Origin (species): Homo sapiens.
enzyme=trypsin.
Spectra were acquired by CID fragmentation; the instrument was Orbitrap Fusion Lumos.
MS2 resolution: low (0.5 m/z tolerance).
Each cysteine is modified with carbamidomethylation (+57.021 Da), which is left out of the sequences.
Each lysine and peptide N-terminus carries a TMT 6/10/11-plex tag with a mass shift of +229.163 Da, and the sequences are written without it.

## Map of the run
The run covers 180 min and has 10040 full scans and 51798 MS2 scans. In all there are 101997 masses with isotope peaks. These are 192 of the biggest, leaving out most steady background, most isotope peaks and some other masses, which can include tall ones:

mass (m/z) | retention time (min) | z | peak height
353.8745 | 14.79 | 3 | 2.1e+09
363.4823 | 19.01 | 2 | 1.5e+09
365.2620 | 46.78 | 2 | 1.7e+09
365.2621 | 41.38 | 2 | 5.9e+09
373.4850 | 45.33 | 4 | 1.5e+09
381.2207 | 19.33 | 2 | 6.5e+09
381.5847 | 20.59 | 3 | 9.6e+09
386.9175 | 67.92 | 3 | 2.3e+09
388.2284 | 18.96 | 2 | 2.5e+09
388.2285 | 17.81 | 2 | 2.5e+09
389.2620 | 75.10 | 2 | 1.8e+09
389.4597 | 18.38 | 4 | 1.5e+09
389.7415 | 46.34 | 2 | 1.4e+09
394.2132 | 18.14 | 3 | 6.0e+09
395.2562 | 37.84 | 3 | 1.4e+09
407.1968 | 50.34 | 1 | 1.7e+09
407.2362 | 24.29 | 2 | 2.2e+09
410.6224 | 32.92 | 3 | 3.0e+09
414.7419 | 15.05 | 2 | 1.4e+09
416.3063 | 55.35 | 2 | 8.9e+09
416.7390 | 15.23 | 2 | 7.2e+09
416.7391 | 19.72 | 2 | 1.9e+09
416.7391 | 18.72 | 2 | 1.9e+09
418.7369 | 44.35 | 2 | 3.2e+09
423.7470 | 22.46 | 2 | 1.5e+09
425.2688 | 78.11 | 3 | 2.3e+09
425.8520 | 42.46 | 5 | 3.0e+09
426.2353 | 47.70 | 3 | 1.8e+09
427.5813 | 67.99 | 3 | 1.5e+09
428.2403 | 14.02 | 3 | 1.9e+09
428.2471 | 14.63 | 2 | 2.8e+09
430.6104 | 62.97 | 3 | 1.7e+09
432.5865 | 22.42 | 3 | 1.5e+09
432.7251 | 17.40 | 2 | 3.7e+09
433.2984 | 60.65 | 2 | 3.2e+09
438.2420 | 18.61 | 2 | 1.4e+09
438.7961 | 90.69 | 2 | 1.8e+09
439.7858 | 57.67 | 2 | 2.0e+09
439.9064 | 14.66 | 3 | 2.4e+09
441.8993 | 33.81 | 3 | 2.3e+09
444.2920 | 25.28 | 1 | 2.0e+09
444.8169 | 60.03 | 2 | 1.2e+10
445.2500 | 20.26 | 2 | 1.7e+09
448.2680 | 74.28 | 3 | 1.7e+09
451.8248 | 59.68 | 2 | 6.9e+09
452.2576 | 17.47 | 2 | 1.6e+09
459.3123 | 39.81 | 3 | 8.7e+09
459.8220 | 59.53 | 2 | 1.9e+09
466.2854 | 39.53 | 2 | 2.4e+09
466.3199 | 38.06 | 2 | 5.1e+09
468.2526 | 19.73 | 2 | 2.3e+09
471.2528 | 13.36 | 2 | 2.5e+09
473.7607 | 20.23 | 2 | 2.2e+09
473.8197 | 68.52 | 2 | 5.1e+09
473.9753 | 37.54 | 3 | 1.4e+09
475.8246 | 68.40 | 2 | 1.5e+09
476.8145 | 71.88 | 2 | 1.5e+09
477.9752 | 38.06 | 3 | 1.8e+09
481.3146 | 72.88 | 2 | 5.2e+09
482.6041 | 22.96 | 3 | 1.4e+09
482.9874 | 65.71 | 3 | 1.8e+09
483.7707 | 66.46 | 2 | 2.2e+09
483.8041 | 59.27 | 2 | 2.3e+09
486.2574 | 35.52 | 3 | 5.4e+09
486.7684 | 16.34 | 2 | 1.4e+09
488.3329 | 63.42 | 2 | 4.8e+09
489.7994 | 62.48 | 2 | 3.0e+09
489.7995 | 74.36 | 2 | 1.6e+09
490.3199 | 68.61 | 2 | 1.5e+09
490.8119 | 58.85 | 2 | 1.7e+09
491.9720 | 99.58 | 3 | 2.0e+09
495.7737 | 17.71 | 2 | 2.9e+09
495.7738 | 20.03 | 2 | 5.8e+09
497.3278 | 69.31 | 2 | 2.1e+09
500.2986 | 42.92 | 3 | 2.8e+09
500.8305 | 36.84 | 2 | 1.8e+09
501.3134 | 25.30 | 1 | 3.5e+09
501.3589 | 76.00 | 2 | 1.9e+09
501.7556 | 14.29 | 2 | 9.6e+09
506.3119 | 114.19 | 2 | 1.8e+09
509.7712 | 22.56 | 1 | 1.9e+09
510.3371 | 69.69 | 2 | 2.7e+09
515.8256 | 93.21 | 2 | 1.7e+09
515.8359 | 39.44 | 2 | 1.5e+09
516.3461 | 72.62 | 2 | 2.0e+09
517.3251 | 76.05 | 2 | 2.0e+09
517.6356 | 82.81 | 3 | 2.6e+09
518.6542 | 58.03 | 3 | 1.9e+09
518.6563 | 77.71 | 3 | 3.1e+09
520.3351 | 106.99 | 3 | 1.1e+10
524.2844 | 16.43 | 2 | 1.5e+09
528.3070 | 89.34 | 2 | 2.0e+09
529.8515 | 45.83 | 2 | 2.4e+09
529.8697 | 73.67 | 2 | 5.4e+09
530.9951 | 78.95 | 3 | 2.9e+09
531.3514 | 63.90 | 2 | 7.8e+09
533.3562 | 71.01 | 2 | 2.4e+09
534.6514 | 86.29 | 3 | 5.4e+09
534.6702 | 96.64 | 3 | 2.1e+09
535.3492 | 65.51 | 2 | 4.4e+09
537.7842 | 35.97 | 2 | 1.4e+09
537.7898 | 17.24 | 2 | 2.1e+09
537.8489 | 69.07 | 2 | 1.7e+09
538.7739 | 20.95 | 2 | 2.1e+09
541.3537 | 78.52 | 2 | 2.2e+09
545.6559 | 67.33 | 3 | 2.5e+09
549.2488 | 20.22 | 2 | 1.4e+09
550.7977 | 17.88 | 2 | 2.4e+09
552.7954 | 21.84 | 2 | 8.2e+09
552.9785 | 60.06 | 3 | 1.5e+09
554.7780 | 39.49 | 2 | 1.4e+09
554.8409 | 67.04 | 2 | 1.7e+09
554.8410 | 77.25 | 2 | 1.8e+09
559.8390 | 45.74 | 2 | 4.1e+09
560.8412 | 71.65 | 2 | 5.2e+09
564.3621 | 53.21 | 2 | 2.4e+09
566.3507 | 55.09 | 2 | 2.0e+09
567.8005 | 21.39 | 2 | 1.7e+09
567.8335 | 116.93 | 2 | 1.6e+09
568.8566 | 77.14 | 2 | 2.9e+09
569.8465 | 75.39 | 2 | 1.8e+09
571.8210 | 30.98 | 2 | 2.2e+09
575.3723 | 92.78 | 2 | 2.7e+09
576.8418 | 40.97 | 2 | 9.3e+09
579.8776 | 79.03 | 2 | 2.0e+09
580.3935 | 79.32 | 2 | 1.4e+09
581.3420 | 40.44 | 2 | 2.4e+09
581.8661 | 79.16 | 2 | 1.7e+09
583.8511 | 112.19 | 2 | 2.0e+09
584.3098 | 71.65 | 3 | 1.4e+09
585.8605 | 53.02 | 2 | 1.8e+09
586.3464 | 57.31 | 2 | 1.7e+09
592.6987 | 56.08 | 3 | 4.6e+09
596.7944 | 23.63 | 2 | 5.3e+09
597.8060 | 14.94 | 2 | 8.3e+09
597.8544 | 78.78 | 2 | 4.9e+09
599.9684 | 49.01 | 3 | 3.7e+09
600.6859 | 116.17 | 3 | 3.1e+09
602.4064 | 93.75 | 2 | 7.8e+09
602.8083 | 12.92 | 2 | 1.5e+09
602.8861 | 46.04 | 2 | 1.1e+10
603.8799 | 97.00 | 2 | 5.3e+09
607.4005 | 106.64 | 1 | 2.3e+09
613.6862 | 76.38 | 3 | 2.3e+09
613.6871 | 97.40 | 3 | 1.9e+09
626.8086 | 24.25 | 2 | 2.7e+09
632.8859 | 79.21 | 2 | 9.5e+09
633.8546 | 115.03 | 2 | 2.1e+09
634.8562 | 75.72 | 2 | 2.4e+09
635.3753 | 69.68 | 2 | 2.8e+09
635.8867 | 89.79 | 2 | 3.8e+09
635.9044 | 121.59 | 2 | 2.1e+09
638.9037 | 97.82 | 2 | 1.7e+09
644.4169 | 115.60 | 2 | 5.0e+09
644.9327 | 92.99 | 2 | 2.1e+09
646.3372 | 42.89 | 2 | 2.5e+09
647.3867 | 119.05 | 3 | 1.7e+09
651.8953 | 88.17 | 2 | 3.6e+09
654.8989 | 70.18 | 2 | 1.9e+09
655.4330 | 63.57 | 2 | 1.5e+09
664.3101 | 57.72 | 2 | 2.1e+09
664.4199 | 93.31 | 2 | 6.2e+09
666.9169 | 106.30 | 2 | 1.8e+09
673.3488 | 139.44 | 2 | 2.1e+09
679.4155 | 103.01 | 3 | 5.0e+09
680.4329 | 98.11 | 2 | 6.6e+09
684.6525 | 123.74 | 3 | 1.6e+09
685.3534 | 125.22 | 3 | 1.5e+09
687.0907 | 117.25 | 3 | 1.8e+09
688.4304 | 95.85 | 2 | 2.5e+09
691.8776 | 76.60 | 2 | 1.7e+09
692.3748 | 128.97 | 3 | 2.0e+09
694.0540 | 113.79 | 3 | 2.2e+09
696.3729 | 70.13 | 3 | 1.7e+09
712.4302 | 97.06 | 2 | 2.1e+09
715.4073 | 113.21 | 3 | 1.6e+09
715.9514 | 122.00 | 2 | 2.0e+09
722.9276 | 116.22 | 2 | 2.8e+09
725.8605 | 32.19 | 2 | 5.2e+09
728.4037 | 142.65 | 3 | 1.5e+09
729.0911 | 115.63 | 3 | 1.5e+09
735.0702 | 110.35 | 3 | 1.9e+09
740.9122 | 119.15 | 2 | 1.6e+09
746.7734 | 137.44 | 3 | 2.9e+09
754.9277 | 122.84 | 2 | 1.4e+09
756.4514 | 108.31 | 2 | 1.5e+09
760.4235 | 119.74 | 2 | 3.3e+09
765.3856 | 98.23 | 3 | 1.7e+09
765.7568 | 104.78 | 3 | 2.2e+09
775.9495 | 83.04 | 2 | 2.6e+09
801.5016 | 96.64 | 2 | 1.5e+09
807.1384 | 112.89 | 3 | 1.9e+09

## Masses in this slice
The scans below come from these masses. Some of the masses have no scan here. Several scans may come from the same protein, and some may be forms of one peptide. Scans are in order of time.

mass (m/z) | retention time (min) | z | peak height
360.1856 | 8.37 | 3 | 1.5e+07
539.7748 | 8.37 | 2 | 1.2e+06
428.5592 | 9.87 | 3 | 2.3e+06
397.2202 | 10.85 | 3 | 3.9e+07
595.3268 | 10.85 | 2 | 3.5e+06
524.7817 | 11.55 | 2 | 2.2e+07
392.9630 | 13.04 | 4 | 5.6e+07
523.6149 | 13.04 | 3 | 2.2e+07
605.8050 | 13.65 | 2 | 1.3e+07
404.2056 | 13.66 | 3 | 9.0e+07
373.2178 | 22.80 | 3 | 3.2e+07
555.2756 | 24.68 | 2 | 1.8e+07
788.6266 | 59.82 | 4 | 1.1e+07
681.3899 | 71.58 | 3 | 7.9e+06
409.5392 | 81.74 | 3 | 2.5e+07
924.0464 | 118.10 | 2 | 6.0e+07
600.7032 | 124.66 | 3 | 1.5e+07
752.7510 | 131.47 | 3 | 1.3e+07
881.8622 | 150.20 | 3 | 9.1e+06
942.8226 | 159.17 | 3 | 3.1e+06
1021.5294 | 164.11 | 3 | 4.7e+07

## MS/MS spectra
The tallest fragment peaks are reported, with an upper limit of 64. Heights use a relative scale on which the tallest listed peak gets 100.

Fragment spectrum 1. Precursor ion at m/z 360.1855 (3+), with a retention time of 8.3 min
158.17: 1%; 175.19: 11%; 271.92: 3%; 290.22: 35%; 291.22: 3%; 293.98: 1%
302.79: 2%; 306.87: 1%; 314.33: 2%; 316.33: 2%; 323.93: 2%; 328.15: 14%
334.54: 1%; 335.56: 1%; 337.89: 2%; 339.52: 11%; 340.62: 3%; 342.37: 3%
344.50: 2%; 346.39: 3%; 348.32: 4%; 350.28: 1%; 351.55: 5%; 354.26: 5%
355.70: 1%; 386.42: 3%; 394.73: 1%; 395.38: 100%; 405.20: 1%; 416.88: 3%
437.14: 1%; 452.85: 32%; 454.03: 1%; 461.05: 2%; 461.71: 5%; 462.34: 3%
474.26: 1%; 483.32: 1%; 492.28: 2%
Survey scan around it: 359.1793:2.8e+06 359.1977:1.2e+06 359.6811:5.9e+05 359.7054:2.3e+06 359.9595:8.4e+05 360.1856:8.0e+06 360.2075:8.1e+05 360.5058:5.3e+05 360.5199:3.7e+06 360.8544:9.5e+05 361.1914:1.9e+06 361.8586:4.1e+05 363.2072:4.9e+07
Identified fragments:
ion	m/z
y1	175.19
y2	290.22
b1	386.42
b5++	337.89
b6++	395.38
b7++	452.85
Sequences that fit:
  RGGSSDDR (99%)
Protein: Splicing factor 45 (RBM17, Q96I25)

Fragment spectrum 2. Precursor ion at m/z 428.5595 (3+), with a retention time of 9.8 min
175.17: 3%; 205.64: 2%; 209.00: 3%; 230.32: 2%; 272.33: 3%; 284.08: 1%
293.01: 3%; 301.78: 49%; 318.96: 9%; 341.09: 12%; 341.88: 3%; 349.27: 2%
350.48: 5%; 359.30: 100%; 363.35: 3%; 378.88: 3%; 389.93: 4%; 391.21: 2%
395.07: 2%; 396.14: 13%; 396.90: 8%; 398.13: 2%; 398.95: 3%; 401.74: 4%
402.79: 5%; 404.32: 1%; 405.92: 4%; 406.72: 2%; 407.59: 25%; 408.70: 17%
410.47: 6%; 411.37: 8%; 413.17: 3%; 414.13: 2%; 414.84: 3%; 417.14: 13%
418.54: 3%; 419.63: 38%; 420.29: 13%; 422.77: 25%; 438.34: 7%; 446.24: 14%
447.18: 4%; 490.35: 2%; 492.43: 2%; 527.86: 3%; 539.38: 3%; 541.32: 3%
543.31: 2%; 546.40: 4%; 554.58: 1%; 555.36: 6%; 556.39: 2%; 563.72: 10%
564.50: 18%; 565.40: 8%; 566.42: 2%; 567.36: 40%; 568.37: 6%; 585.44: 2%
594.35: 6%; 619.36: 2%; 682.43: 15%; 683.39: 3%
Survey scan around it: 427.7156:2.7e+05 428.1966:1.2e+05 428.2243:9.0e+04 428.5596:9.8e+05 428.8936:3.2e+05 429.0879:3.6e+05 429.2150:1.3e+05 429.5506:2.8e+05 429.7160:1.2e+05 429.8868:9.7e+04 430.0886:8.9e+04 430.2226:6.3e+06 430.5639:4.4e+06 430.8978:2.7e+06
Identified fragments:
ion	m/z
y4	446.24
y5++	301.78
y6++	359.30
b2	438.34
b3	567.36
b4	682.43
b5++	419.63
a3	539.38
prec-H2O+++	422.77
y4 13C	447.18
b3 13C	568.37
b4 13C	683.39
Sequences that fit:
  AHEDRPSSR (99%)
Protein: Kin of IRRE-like protein 1 (KIRREL1, Q96J84)

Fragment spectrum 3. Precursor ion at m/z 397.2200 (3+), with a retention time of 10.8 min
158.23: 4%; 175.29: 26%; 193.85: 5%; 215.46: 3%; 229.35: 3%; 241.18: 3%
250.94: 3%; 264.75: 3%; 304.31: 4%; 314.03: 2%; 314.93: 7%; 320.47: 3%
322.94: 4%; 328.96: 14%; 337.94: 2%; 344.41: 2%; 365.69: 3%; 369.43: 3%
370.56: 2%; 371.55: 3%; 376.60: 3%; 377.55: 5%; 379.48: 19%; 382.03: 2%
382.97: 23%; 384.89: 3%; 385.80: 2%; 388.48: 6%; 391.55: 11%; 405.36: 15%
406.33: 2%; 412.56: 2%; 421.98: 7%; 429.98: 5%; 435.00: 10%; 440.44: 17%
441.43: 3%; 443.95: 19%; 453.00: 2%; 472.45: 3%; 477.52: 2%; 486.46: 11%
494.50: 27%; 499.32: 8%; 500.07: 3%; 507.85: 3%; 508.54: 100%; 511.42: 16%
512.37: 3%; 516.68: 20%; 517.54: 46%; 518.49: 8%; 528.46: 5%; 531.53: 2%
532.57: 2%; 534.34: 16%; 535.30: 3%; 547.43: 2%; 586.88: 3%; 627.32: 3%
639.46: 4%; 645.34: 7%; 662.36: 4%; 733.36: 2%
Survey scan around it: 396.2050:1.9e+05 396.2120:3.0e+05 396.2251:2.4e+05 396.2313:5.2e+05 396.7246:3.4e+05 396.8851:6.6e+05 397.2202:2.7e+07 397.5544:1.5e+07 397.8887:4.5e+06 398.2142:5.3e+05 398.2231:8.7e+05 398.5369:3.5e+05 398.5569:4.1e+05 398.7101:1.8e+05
Identified fragments:
ion	m/z
y1	175.29
y2	304.31
y3	405.36
y4	534.34
y5	662.36
y6	733.36
b3	528.46
b4++	328.96
b6++	443.95
b7++	508.54
b2-NH3	440.44
b3-NH3	511.42
b6-H2O++	435.00
b7-H2O++	499.32
prec-H2O+++	391.55
y3 13C	406.33
b2-NH3 13C	441.43
b3-NH3 13C	512.37
y4 13C	535.30
Sequences that fit:
  RAAQETER (99%)
Protein: BAG family molecular chaperone regulator 5 (BAG5, Q9UL15)

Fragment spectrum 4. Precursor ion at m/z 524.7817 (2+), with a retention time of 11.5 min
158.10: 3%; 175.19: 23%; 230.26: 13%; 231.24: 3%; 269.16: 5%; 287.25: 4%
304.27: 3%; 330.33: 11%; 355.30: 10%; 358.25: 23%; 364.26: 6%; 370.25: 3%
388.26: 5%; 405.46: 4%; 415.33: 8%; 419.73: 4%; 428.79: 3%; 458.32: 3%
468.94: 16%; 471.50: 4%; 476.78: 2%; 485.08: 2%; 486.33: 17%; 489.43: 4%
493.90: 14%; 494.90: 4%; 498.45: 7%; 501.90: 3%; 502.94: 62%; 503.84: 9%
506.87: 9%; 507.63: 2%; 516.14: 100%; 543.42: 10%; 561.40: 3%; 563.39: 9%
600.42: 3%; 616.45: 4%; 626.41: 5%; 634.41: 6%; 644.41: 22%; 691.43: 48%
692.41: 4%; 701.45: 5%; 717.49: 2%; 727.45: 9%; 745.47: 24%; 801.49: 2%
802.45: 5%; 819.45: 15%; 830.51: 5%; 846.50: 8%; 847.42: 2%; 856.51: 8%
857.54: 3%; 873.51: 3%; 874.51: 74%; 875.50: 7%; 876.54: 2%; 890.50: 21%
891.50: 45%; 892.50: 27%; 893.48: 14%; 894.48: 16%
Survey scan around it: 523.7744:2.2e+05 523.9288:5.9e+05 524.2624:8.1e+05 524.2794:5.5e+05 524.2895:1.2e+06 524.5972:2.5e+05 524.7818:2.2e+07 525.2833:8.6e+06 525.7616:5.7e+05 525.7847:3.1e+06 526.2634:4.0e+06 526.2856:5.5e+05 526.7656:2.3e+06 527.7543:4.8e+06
Identified fragments:
ion	m/z
y1	175.19
y2	304.27
y5	563.39
y6	634.41
y7	691.43
b1	358.25
b2	415.33
b3	486.33
b4	543.42
b5	644.41
b6	745.47
b7	874.51
y1-NH3	158.10
y2-NH3	287.25
y3-NH3	388.26
b5-H2O	626.41
b6-H2O	727.45
b7-H2O	856.51
a1	330.33
a3	458.32
a6	717.49
a7	846.50
prec-H2O++	516.14
y7 13C	692.41
b7 13C	875.50
Sequences that fit:
  QGAGTTER (99%)
Protein: SH3 domain-containing kinase-binding protein 1 (SH3KBP1, Q96B97)

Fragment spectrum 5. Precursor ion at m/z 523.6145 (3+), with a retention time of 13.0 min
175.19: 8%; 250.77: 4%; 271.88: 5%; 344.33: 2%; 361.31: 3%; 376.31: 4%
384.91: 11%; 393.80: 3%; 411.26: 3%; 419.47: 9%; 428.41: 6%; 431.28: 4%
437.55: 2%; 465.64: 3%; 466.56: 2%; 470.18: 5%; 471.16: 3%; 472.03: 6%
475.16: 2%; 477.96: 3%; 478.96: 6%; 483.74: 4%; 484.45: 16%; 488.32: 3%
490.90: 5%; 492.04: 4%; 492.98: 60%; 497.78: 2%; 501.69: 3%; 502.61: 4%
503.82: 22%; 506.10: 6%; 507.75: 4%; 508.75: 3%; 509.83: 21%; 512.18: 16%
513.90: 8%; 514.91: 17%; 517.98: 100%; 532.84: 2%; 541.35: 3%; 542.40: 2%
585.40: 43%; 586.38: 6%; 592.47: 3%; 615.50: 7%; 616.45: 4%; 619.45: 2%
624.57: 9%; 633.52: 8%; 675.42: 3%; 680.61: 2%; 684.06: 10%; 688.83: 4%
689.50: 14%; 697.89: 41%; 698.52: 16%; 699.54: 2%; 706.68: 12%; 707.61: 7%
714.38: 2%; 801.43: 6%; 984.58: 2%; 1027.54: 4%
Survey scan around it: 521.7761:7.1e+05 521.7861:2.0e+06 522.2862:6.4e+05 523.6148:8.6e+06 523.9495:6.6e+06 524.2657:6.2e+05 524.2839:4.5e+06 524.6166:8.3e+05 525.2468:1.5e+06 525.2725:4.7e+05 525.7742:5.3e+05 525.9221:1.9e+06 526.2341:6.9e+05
Identified fragments:
ion	m/z
y1	175.19
y4	488.32
y5	585.40
y6	714.38
y7	801.43
y9	1027.54
y10++	592.47
b4++	384.91
b5++	428.41
b6	984.58
b6++	492.98
b7++	541.35
b9++	633.52
b10++	697.89
y4-H2O	470.18
b5-H2O++	419.47
b9-H2O++	624.57
prec-H2O+++	517.98
y5 13C	586.38
Sequences that fit:
  RRPESEPPSER (99%)
Protein: MARVEL domain-containing protein 3 (MARVELD3, Q96A59)

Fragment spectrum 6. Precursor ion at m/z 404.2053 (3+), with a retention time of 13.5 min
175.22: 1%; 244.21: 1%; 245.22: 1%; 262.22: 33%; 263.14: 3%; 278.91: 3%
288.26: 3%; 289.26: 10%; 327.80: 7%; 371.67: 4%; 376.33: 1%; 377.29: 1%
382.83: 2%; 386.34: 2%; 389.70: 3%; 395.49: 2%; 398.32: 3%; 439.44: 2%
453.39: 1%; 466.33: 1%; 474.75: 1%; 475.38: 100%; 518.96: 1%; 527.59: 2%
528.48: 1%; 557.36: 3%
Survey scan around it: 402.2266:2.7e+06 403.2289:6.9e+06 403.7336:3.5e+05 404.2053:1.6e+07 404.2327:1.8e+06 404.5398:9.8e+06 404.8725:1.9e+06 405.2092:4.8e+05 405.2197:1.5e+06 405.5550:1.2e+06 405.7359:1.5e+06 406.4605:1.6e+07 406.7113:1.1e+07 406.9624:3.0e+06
Identified fragments:
ion	m/z
y2	262.22
b6++	475.38
y5-H2O++	289.26
Sequences that fit:
  RETSMDSR (98%)
Protein: PC4 and SFRS1-interacting protein (PSIP1, O75475)

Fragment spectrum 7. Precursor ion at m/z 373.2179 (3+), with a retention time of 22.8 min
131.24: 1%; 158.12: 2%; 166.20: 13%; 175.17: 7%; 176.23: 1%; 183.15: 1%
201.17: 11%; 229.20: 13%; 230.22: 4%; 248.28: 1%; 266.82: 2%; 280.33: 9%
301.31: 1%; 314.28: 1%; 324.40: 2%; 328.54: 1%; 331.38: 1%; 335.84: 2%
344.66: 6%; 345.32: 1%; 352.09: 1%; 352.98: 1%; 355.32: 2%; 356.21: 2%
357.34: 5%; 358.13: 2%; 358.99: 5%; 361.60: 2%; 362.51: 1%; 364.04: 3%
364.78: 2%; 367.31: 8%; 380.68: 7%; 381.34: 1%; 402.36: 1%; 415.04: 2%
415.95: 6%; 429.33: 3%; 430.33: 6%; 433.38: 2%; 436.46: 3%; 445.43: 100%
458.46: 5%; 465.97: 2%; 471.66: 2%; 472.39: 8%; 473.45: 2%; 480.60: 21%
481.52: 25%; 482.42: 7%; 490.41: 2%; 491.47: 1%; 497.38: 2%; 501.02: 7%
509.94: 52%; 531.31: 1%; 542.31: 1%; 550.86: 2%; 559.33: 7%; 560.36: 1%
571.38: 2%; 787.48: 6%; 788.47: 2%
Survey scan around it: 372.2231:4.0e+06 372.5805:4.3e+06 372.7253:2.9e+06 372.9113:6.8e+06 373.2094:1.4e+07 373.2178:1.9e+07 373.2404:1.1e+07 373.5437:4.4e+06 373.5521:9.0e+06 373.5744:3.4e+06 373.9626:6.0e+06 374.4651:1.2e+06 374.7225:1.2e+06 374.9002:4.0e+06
Identified fragments:
ion	m/z
y1	175.17
y5++	280.33
b7++	472.39
y2-NH3	229.20
prec-H2O+++	367.31
Sequences that fit:
  VTEEAIAR (65%)
  AGGRESRR (10%)
Protein: Nuclear receptor-binding protein 2 (NRBP2, Q9NSY0), if the peptide is right

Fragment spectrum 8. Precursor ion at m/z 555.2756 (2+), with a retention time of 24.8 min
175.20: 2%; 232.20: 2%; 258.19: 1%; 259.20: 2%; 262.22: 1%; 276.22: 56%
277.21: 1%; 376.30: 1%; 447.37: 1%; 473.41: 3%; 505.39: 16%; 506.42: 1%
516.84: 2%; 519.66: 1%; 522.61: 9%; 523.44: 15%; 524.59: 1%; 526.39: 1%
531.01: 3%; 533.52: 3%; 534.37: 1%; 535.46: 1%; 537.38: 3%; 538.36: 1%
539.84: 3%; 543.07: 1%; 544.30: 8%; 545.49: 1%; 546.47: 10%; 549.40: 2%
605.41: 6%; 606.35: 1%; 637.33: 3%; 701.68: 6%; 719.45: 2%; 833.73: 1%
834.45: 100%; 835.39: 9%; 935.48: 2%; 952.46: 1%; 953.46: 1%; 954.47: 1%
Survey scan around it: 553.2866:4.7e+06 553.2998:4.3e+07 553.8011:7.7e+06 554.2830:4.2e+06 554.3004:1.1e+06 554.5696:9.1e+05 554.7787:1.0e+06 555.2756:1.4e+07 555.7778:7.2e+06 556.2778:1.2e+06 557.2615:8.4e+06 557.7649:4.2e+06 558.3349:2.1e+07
Identified fragments:
ion	m/z
y1	175.20
y2	276.22
y5	605.41
b2	505.39
b4	719.45
b5	834.45
b6	935.48
y2-NH3	259.20
prec-H2O++	546.47
b2 13C	506.42
b5 13C	835.39
Sequences that fit:
  CDTIDTR (99%)
Protein: Kin of IRRE-like protein 1 (KIRREL1, Q96J84)

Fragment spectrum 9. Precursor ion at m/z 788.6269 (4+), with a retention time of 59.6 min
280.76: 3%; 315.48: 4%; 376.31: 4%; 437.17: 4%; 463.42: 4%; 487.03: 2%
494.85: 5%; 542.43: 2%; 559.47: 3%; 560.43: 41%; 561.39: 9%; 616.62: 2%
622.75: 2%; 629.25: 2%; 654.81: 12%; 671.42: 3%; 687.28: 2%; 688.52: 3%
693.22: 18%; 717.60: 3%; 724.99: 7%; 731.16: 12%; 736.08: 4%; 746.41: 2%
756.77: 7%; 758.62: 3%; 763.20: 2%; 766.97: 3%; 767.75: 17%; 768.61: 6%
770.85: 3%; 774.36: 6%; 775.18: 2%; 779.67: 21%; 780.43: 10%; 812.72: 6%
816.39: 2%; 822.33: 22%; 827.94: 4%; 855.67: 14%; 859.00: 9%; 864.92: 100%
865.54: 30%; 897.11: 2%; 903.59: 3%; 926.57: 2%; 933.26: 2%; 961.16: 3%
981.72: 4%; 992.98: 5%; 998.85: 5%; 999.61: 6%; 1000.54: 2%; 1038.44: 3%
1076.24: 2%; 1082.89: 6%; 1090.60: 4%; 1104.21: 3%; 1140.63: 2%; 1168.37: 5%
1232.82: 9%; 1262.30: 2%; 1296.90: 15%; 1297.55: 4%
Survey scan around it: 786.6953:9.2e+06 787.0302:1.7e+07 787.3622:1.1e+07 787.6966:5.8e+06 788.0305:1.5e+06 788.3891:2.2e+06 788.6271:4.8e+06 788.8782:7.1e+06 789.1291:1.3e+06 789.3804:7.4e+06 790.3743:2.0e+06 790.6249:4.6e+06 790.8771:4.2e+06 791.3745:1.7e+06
Identified fragments:
ion	m/z
y1	376.31
y2	463.42
y3	560.43
y4	688.52
y17++	1262.30
b4	629.25
b7++	494.85
b13++	981.72
b13+++	654.81
b14+++	693.22
b17++	1232.82
b17+++	822.33
b18++	1296.90
b18+++	864.92
y4-NH3	671.42
y3 13C	561.39
Sequences that fit:
  RGADEDDEKEWGDDEEEQPSK (99%)
Protein: Spliceosome associated factor 3, U4/U6 recycling protein (SART3, Q15020)

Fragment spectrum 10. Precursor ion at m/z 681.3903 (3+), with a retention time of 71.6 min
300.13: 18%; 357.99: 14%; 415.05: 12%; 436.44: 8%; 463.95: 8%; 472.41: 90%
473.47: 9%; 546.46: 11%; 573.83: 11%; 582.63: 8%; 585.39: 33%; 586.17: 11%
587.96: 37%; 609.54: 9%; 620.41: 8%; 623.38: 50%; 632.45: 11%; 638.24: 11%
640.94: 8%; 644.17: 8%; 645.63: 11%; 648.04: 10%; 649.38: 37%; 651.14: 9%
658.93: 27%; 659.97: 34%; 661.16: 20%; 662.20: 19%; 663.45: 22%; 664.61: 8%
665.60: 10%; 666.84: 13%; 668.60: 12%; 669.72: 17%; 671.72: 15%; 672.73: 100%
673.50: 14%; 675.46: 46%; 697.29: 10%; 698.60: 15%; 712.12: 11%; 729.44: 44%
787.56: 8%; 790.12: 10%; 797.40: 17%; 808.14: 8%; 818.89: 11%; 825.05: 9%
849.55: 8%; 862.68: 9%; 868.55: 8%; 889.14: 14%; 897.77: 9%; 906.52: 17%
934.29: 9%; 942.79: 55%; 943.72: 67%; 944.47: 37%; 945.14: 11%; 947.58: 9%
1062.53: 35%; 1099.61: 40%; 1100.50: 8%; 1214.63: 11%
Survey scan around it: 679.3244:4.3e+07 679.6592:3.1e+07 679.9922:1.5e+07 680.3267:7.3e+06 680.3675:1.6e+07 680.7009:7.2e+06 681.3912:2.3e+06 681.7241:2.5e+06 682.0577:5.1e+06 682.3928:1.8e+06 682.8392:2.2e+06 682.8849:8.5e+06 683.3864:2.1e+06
Identified fragments:
ion	m/z
y5	585.39
y7	797.40
y8	868.55
y10	1099.61
y11	1214.63
b3++	415.05
b4	943.72
b4++	472.41
b6++	587.96
b7++	623.38
b8++	672.73
b9++	729.44
y6 or b2-NH3	698.60
prec-H2O+++	675.46
y10 13C	1100.50
Sequences that fit:
  KQIDACAVIPQGQR (99%)
Protein: Serine protease FAM111A (FAM111A, Q96PZ2)

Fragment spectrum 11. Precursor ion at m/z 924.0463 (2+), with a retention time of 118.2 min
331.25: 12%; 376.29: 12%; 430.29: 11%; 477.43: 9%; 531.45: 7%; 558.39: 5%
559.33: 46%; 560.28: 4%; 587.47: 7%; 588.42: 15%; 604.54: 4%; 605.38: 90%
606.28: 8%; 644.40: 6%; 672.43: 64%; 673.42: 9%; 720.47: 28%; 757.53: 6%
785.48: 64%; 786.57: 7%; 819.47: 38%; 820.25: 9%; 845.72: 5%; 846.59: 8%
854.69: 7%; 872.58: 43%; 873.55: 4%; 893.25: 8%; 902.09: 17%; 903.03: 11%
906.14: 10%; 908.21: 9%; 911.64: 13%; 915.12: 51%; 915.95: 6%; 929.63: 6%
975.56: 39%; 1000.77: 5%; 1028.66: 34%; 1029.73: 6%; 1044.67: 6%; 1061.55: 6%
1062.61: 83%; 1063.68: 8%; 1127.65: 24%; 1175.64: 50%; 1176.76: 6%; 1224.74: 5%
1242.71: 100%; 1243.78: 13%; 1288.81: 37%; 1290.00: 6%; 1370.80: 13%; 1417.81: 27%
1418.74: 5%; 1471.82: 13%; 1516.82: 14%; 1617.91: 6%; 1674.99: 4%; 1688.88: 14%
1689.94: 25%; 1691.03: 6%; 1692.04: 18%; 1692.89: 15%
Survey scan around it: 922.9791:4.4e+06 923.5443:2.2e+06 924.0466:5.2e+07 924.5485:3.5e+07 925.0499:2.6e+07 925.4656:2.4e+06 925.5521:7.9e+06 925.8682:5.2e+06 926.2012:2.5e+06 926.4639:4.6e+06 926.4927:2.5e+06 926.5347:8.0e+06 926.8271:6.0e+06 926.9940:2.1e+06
Identified fragments:
ion	m/z
y1	376.29
y2	477.43
y3	605.38
y4	720.47
y5	819.47
y7	975.56
y8	1062.61
y9	1175.64
y10	1288.81
y11	1417.81
y12	1516.82
b1	331.25
b2	430.29
b3	559.33
b4	672.43
b5	785.48
b6	872.58
b7	929.63
b8	1028.66
b9	1127.65
b10	1242.71
b11	1370.80
b12	1471.82
y3-H2O	587.47
y8-H2O	1044.67
b7-H2O	911.64
b10-H2O	1224.74
a3	531.45
a4	644.40
a5	757.53
y9++ or y3-NH3	588.42
prec-H2O++	915.12
b3 13C	560.28
y3 13C	606.28
b4 13C	673.42
b5 13C	786.57
b6 13C	873.55
b8 13C	1029.73
y8 13C	1063.68
y9 13C	1176.76
b10 13C	1243.78
y10 13C	1290.00
y11 13C	1418.74
Sequences that fit:
  TVELLSGVVDQTK (99%)
Protein: Electrogenic aspartate/glutamate antiporter SLC25A13, mitochondrial (SLC25A13, Q9UJS0)

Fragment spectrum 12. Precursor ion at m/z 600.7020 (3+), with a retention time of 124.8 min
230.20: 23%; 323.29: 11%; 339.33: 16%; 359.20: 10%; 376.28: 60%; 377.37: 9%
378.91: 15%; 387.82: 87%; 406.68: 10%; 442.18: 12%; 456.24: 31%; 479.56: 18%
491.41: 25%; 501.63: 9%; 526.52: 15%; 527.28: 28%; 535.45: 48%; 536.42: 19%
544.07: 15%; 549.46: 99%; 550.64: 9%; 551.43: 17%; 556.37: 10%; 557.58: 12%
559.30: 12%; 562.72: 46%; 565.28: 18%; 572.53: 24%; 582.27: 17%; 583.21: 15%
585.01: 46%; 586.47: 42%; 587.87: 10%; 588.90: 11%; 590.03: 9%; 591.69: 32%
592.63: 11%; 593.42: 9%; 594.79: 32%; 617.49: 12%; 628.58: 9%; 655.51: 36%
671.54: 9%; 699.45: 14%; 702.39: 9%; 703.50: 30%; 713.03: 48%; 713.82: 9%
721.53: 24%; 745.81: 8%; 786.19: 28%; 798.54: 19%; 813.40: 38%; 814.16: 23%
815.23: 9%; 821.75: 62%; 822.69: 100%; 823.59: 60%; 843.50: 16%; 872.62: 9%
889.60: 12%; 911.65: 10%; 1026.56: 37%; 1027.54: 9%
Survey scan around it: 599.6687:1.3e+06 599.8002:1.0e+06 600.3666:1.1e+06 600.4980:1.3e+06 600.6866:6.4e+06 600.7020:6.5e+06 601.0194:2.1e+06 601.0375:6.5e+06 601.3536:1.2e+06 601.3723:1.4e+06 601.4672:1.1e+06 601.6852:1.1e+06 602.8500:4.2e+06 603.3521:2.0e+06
Identified fragments:
ion	m/z
y3++	323.29
y4++	387.82
y5	889.60
y7++	551.43
y10++	721.53
b1	359.20
b3	586.47
b4	699.45
b5	798.54
b6	911.65
b6++	456.24
b7	1026.56
b10++	813.40
prec-H2O+++	594.79
b7 13C	1027.54
Sequences that fit:
  ELNLVLDEIKR (99%)
Protein: Alpha-1,3-mannosyl-glycoprotein 4-beta-N-acetylglucosaminyltransferase B (MGAT4B, Q9UQ53)

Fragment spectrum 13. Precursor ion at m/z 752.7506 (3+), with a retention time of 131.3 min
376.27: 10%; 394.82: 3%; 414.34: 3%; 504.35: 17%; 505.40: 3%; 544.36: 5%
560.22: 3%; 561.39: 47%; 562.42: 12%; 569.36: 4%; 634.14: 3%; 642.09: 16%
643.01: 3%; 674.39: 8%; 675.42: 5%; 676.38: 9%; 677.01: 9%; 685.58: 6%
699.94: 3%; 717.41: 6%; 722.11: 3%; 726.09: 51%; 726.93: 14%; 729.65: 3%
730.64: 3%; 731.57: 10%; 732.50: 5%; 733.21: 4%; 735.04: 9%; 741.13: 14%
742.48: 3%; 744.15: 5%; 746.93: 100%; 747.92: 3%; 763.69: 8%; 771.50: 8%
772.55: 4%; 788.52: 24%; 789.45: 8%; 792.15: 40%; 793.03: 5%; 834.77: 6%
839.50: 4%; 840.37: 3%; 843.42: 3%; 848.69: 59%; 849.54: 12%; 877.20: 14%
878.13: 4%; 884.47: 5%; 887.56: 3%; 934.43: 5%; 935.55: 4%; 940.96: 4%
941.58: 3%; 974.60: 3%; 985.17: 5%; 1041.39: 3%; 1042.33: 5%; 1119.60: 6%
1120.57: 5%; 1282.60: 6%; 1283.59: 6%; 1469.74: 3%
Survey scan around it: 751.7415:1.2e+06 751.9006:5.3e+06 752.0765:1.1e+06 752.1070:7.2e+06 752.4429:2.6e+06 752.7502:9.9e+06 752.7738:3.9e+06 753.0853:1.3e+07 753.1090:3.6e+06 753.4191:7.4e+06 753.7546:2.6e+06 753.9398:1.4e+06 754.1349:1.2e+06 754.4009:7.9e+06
Identified fragments:
ion	m/z
y1	376.27
y2	504.35
y3	561.39
y4	674.39
y5	731.57
y6	788.52
y6++	394.82
y7	887.56
y8	974.60
y9++	569.36
b4	771.50
b5	934.43
b7	1119.60
b8	1282.60
b8++	642.09
b10++	735.04
b12++	792.15
b13++	848.69
b14++	877.20
b15++	940.96
y3-NH3	544.36
b9-H2O++	676.38
b10-H2O++	726.09
b13-H2O++	839.50
prec-H2O+++	746.93
y2 13C	505.40
y3 13C	562.42
y5 13C	732.50
b4 13C	772.55
y6 13C	789.45
b8 13C	1283.59
Sequences that fit:
  IWLEYGQYSVGGIGQK (99%)
Protein: Spliceosome associated factor 3, U4/U6 recycling protein (SART3, Q15020)

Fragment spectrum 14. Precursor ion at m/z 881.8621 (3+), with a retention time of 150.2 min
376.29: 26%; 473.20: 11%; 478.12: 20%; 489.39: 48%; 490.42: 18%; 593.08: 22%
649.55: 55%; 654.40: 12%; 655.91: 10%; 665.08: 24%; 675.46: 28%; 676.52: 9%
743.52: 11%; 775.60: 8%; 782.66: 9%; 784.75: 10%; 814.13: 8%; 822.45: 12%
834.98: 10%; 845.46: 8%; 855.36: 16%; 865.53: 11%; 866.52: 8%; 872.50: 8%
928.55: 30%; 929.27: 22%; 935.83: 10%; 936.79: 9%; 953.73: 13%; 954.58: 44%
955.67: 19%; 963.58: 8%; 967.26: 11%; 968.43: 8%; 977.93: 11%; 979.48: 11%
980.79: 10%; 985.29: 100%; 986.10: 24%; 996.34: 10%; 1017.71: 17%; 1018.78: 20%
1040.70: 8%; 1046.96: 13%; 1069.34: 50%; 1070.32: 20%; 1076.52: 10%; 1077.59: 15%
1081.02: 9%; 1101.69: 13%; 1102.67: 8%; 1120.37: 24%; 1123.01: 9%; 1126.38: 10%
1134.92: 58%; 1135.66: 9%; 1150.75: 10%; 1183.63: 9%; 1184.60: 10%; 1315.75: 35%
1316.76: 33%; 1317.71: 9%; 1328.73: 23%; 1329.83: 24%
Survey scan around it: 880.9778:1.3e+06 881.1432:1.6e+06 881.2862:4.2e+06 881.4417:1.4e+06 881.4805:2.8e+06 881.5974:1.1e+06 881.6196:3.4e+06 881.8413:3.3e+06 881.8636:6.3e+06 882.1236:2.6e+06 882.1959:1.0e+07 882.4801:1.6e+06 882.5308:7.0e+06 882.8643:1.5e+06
Identified fragments:
ion	m/z
y1	376.29
y2	489.39
y4	675.46
y7	1017.71
y10	1328.73
y10++	665.08
y13++	845.46
b7	954.58
b8	1101.69
b10	1315.75
b13++	814.13
b15++	935.83
b16++	985.29
b19++	1134.92
b10-H2O++	649.55
b18-H2O++	1069.34
y2 13C	490.42
y4 13C	676.52
b7 13C	955.67
b8 13C	1102.67
b10 13C	1316.76
Sequences that fit:
  LN[+0.9840]GQVLVFTLPLTDQVSVIK (75%)
  LNGQ[+0.9840]VLVFTLPLTDQVSVIK (5%)
Protein: Splicing factor 3A subunit 1 (SF3A1, Q15459)

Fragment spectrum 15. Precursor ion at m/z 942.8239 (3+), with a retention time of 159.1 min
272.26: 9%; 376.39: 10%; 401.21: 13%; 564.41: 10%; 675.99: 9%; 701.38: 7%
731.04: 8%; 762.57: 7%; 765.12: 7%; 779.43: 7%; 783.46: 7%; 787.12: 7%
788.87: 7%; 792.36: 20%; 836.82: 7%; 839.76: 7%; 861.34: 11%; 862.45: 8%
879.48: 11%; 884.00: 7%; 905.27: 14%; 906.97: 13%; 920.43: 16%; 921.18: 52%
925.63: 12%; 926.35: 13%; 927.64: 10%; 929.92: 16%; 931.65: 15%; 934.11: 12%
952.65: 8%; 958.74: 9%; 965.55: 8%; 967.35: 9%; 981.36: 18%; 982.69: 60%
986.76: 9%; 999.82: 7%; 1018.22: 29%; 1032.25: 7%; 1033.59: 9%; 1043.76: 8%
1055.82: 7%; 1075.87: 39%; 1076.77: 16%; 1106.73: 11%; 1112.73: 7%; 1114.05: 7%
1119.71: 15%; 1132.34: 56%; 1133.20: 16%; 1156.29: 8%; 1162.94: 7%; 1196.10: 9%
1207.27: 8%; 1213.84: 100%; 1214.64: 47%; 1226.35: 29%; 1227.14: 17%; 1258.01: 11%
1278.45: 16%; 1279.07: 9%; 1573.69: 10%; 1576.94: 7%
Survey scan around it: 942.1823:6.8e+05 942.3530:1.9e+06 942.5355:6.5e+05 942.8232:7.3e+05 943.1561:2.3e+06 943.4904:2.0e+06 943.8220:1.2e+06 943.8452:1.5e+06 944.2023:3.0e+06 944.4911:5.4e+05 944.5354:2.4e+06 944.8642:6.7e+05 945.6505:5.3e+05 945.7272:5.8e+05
Identified fragments:
ion	m/z
y2	272.26
y3	401.21
y4	564.41
y6	792.36
b5	762.57
b14++	926.35
b15++	982.69
b16++	1018.22
b17++	1075.87
b18++	1132.34
b19++	1213.84
b20++	1278.45
b12-H2O++	779.43
Sequences that fit:
  FGQVTPM[+15.9949]EVDILFQLADLYEPR (90%)
Protein: Electrogenic aspartate/glutamate antiporter SLC25A13, mitochondrial (SLC25A13, Q9UJS0)

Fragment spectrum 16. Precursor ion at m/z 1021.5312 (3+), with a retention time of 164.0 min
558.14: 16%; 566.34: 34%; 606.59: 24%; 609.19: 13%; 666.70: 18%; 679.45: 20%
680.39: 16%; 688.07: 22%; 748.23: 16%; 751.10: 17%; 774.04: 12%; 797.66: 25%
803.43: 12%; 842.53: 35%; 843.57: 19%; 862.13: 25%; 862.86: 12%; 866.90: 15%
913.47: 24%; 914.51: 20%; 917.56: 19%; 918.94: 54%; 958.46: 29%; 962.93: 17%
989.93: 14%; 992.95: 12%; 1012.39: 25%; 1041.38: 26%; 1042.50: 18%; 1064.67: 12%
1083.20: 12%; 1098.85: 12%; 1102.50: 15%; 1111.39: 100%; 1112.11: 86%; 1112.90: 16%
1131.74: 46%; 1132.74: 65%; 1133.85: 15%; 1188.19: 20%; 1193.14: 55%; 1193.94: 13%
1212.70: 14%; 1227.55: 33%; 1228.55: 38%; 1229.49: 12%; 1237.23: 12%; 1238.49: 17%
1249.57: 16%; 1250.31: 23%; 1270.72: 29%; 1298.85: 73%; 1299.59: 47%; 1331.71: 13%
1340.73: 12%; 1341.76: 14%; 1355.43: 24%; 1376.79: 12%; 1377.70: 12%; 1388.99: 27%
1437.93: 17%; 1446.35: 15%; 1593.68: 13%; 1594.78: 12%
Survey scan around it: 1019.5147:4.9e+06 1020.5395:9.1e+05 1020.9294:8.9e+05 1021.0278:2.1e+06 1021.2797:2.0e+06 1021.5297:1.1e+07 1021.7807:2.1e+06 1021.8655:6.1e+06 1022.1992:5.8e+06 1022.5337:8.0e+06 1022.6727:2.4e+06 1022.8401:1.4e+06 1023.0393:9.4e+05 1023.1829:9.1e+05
Identified fragments:
ion	m/z
y4	566.34
y5	679.45
y6	842.53
y7	913.47
y8	1041.38
y9	1227.55
y10	1340.73
y13++	866.90
b6	803.43
b11	1331.71
b12++	748.23
b13	1593.68
b13++	797.66
b14++	862.13
b15++	918.94
b18++	1111.39
y6 13C	843.57
y8 13C	1042.50
b13 13C	1594.78
Sequences that fit:
  ALNAGFIQATDYVEIWQAYLDYLR (90%)
Protein: Spliceosome associated factor 3, U4/U6 recycling protein (SART3, Q15020)

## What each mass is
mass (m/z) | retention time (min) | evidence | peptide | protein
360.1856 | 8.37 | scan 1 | RGGSSDDR | RBM17
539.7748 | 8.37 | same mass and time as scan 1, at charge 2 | RGGSSDDR | RBM17
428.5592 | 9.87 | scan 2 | AHEDRPSSR | KIRREL1
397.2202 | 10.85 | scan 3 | RAAQETER | BAG5
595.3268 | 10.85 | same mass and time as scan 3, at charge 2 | RAAQETER | BAG5
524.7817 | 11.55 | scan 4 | QGAGTTER | SH3KBP1
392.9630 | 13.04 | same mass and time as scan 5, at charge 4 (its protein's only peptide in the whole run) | RRPESEPPSER | MARVELD3 (rests on one peptide)
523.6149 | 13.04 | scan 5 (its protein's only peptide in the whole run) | RRPESEPPSER | MARVELD3 (rests on one peptide)
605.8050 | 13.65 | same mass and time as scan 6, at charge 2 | RETSMDSR | PSIP1
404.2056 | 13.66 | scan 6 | RETSMDSR | PSIP1
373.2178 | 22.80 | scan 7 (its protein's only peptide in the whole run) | VTEEAIAR (uncertain) | NRBP2, if the peptide is right (rests on one peptide)
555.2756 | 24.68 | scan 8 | CDTIDTR | KIRREL1
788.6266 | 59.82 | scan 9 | RGADEDDEKEWGDDEEEQPSK | SART3
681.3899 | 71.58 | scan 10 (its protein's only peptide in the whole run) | KQIDACAVIPQGQR | FAM111A (rests on one peptide)
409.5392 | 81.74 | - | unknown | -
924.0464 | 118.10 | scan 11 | TVELLSGVVDQTK | SLC25A13
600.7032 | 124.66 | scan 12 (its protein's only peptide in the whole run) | ELNLVLDEIKR | MGAT4B (rests on one peptide)
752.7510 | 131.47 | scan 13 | IWLEYGQYSVGGIGQK | SART3
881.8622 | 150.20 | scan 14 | LN[+0.9840]GQVLVFTLPLTDQVSVIK (site uncertain) | SF3A1
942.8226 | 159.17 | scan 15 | FGQVTPM[+15.9949]EVDILFQLADLYEPR | SLC25A13
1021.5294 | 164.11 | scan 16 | ALNAGFIQATDYVEIWQAYLDYLR | SART3

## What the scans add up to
- Scans 2 and 8: 2 peptides of Kin of IRRE-like protein 1 (KIRREL1, Q96J84). These scans cover residues 587-593 and 610-618 of its 757 residues.
- Scans 9, 13 and 16: 3 peptides of Spliceosome associated factor 3, U4/U6 recycling protein (SART3, Q15020). These scans cover residues 185-200, 406-429 and 623-643 of its 963 residues.
- Scans 11 and 15: 2 peptides of Electrogenic aspartate/glutamate antiporter SLC25A13, mitochondrial (SLC25A13, Q9UJS0). These scans cover residues 57-69 and 261-282 of its 675 residues.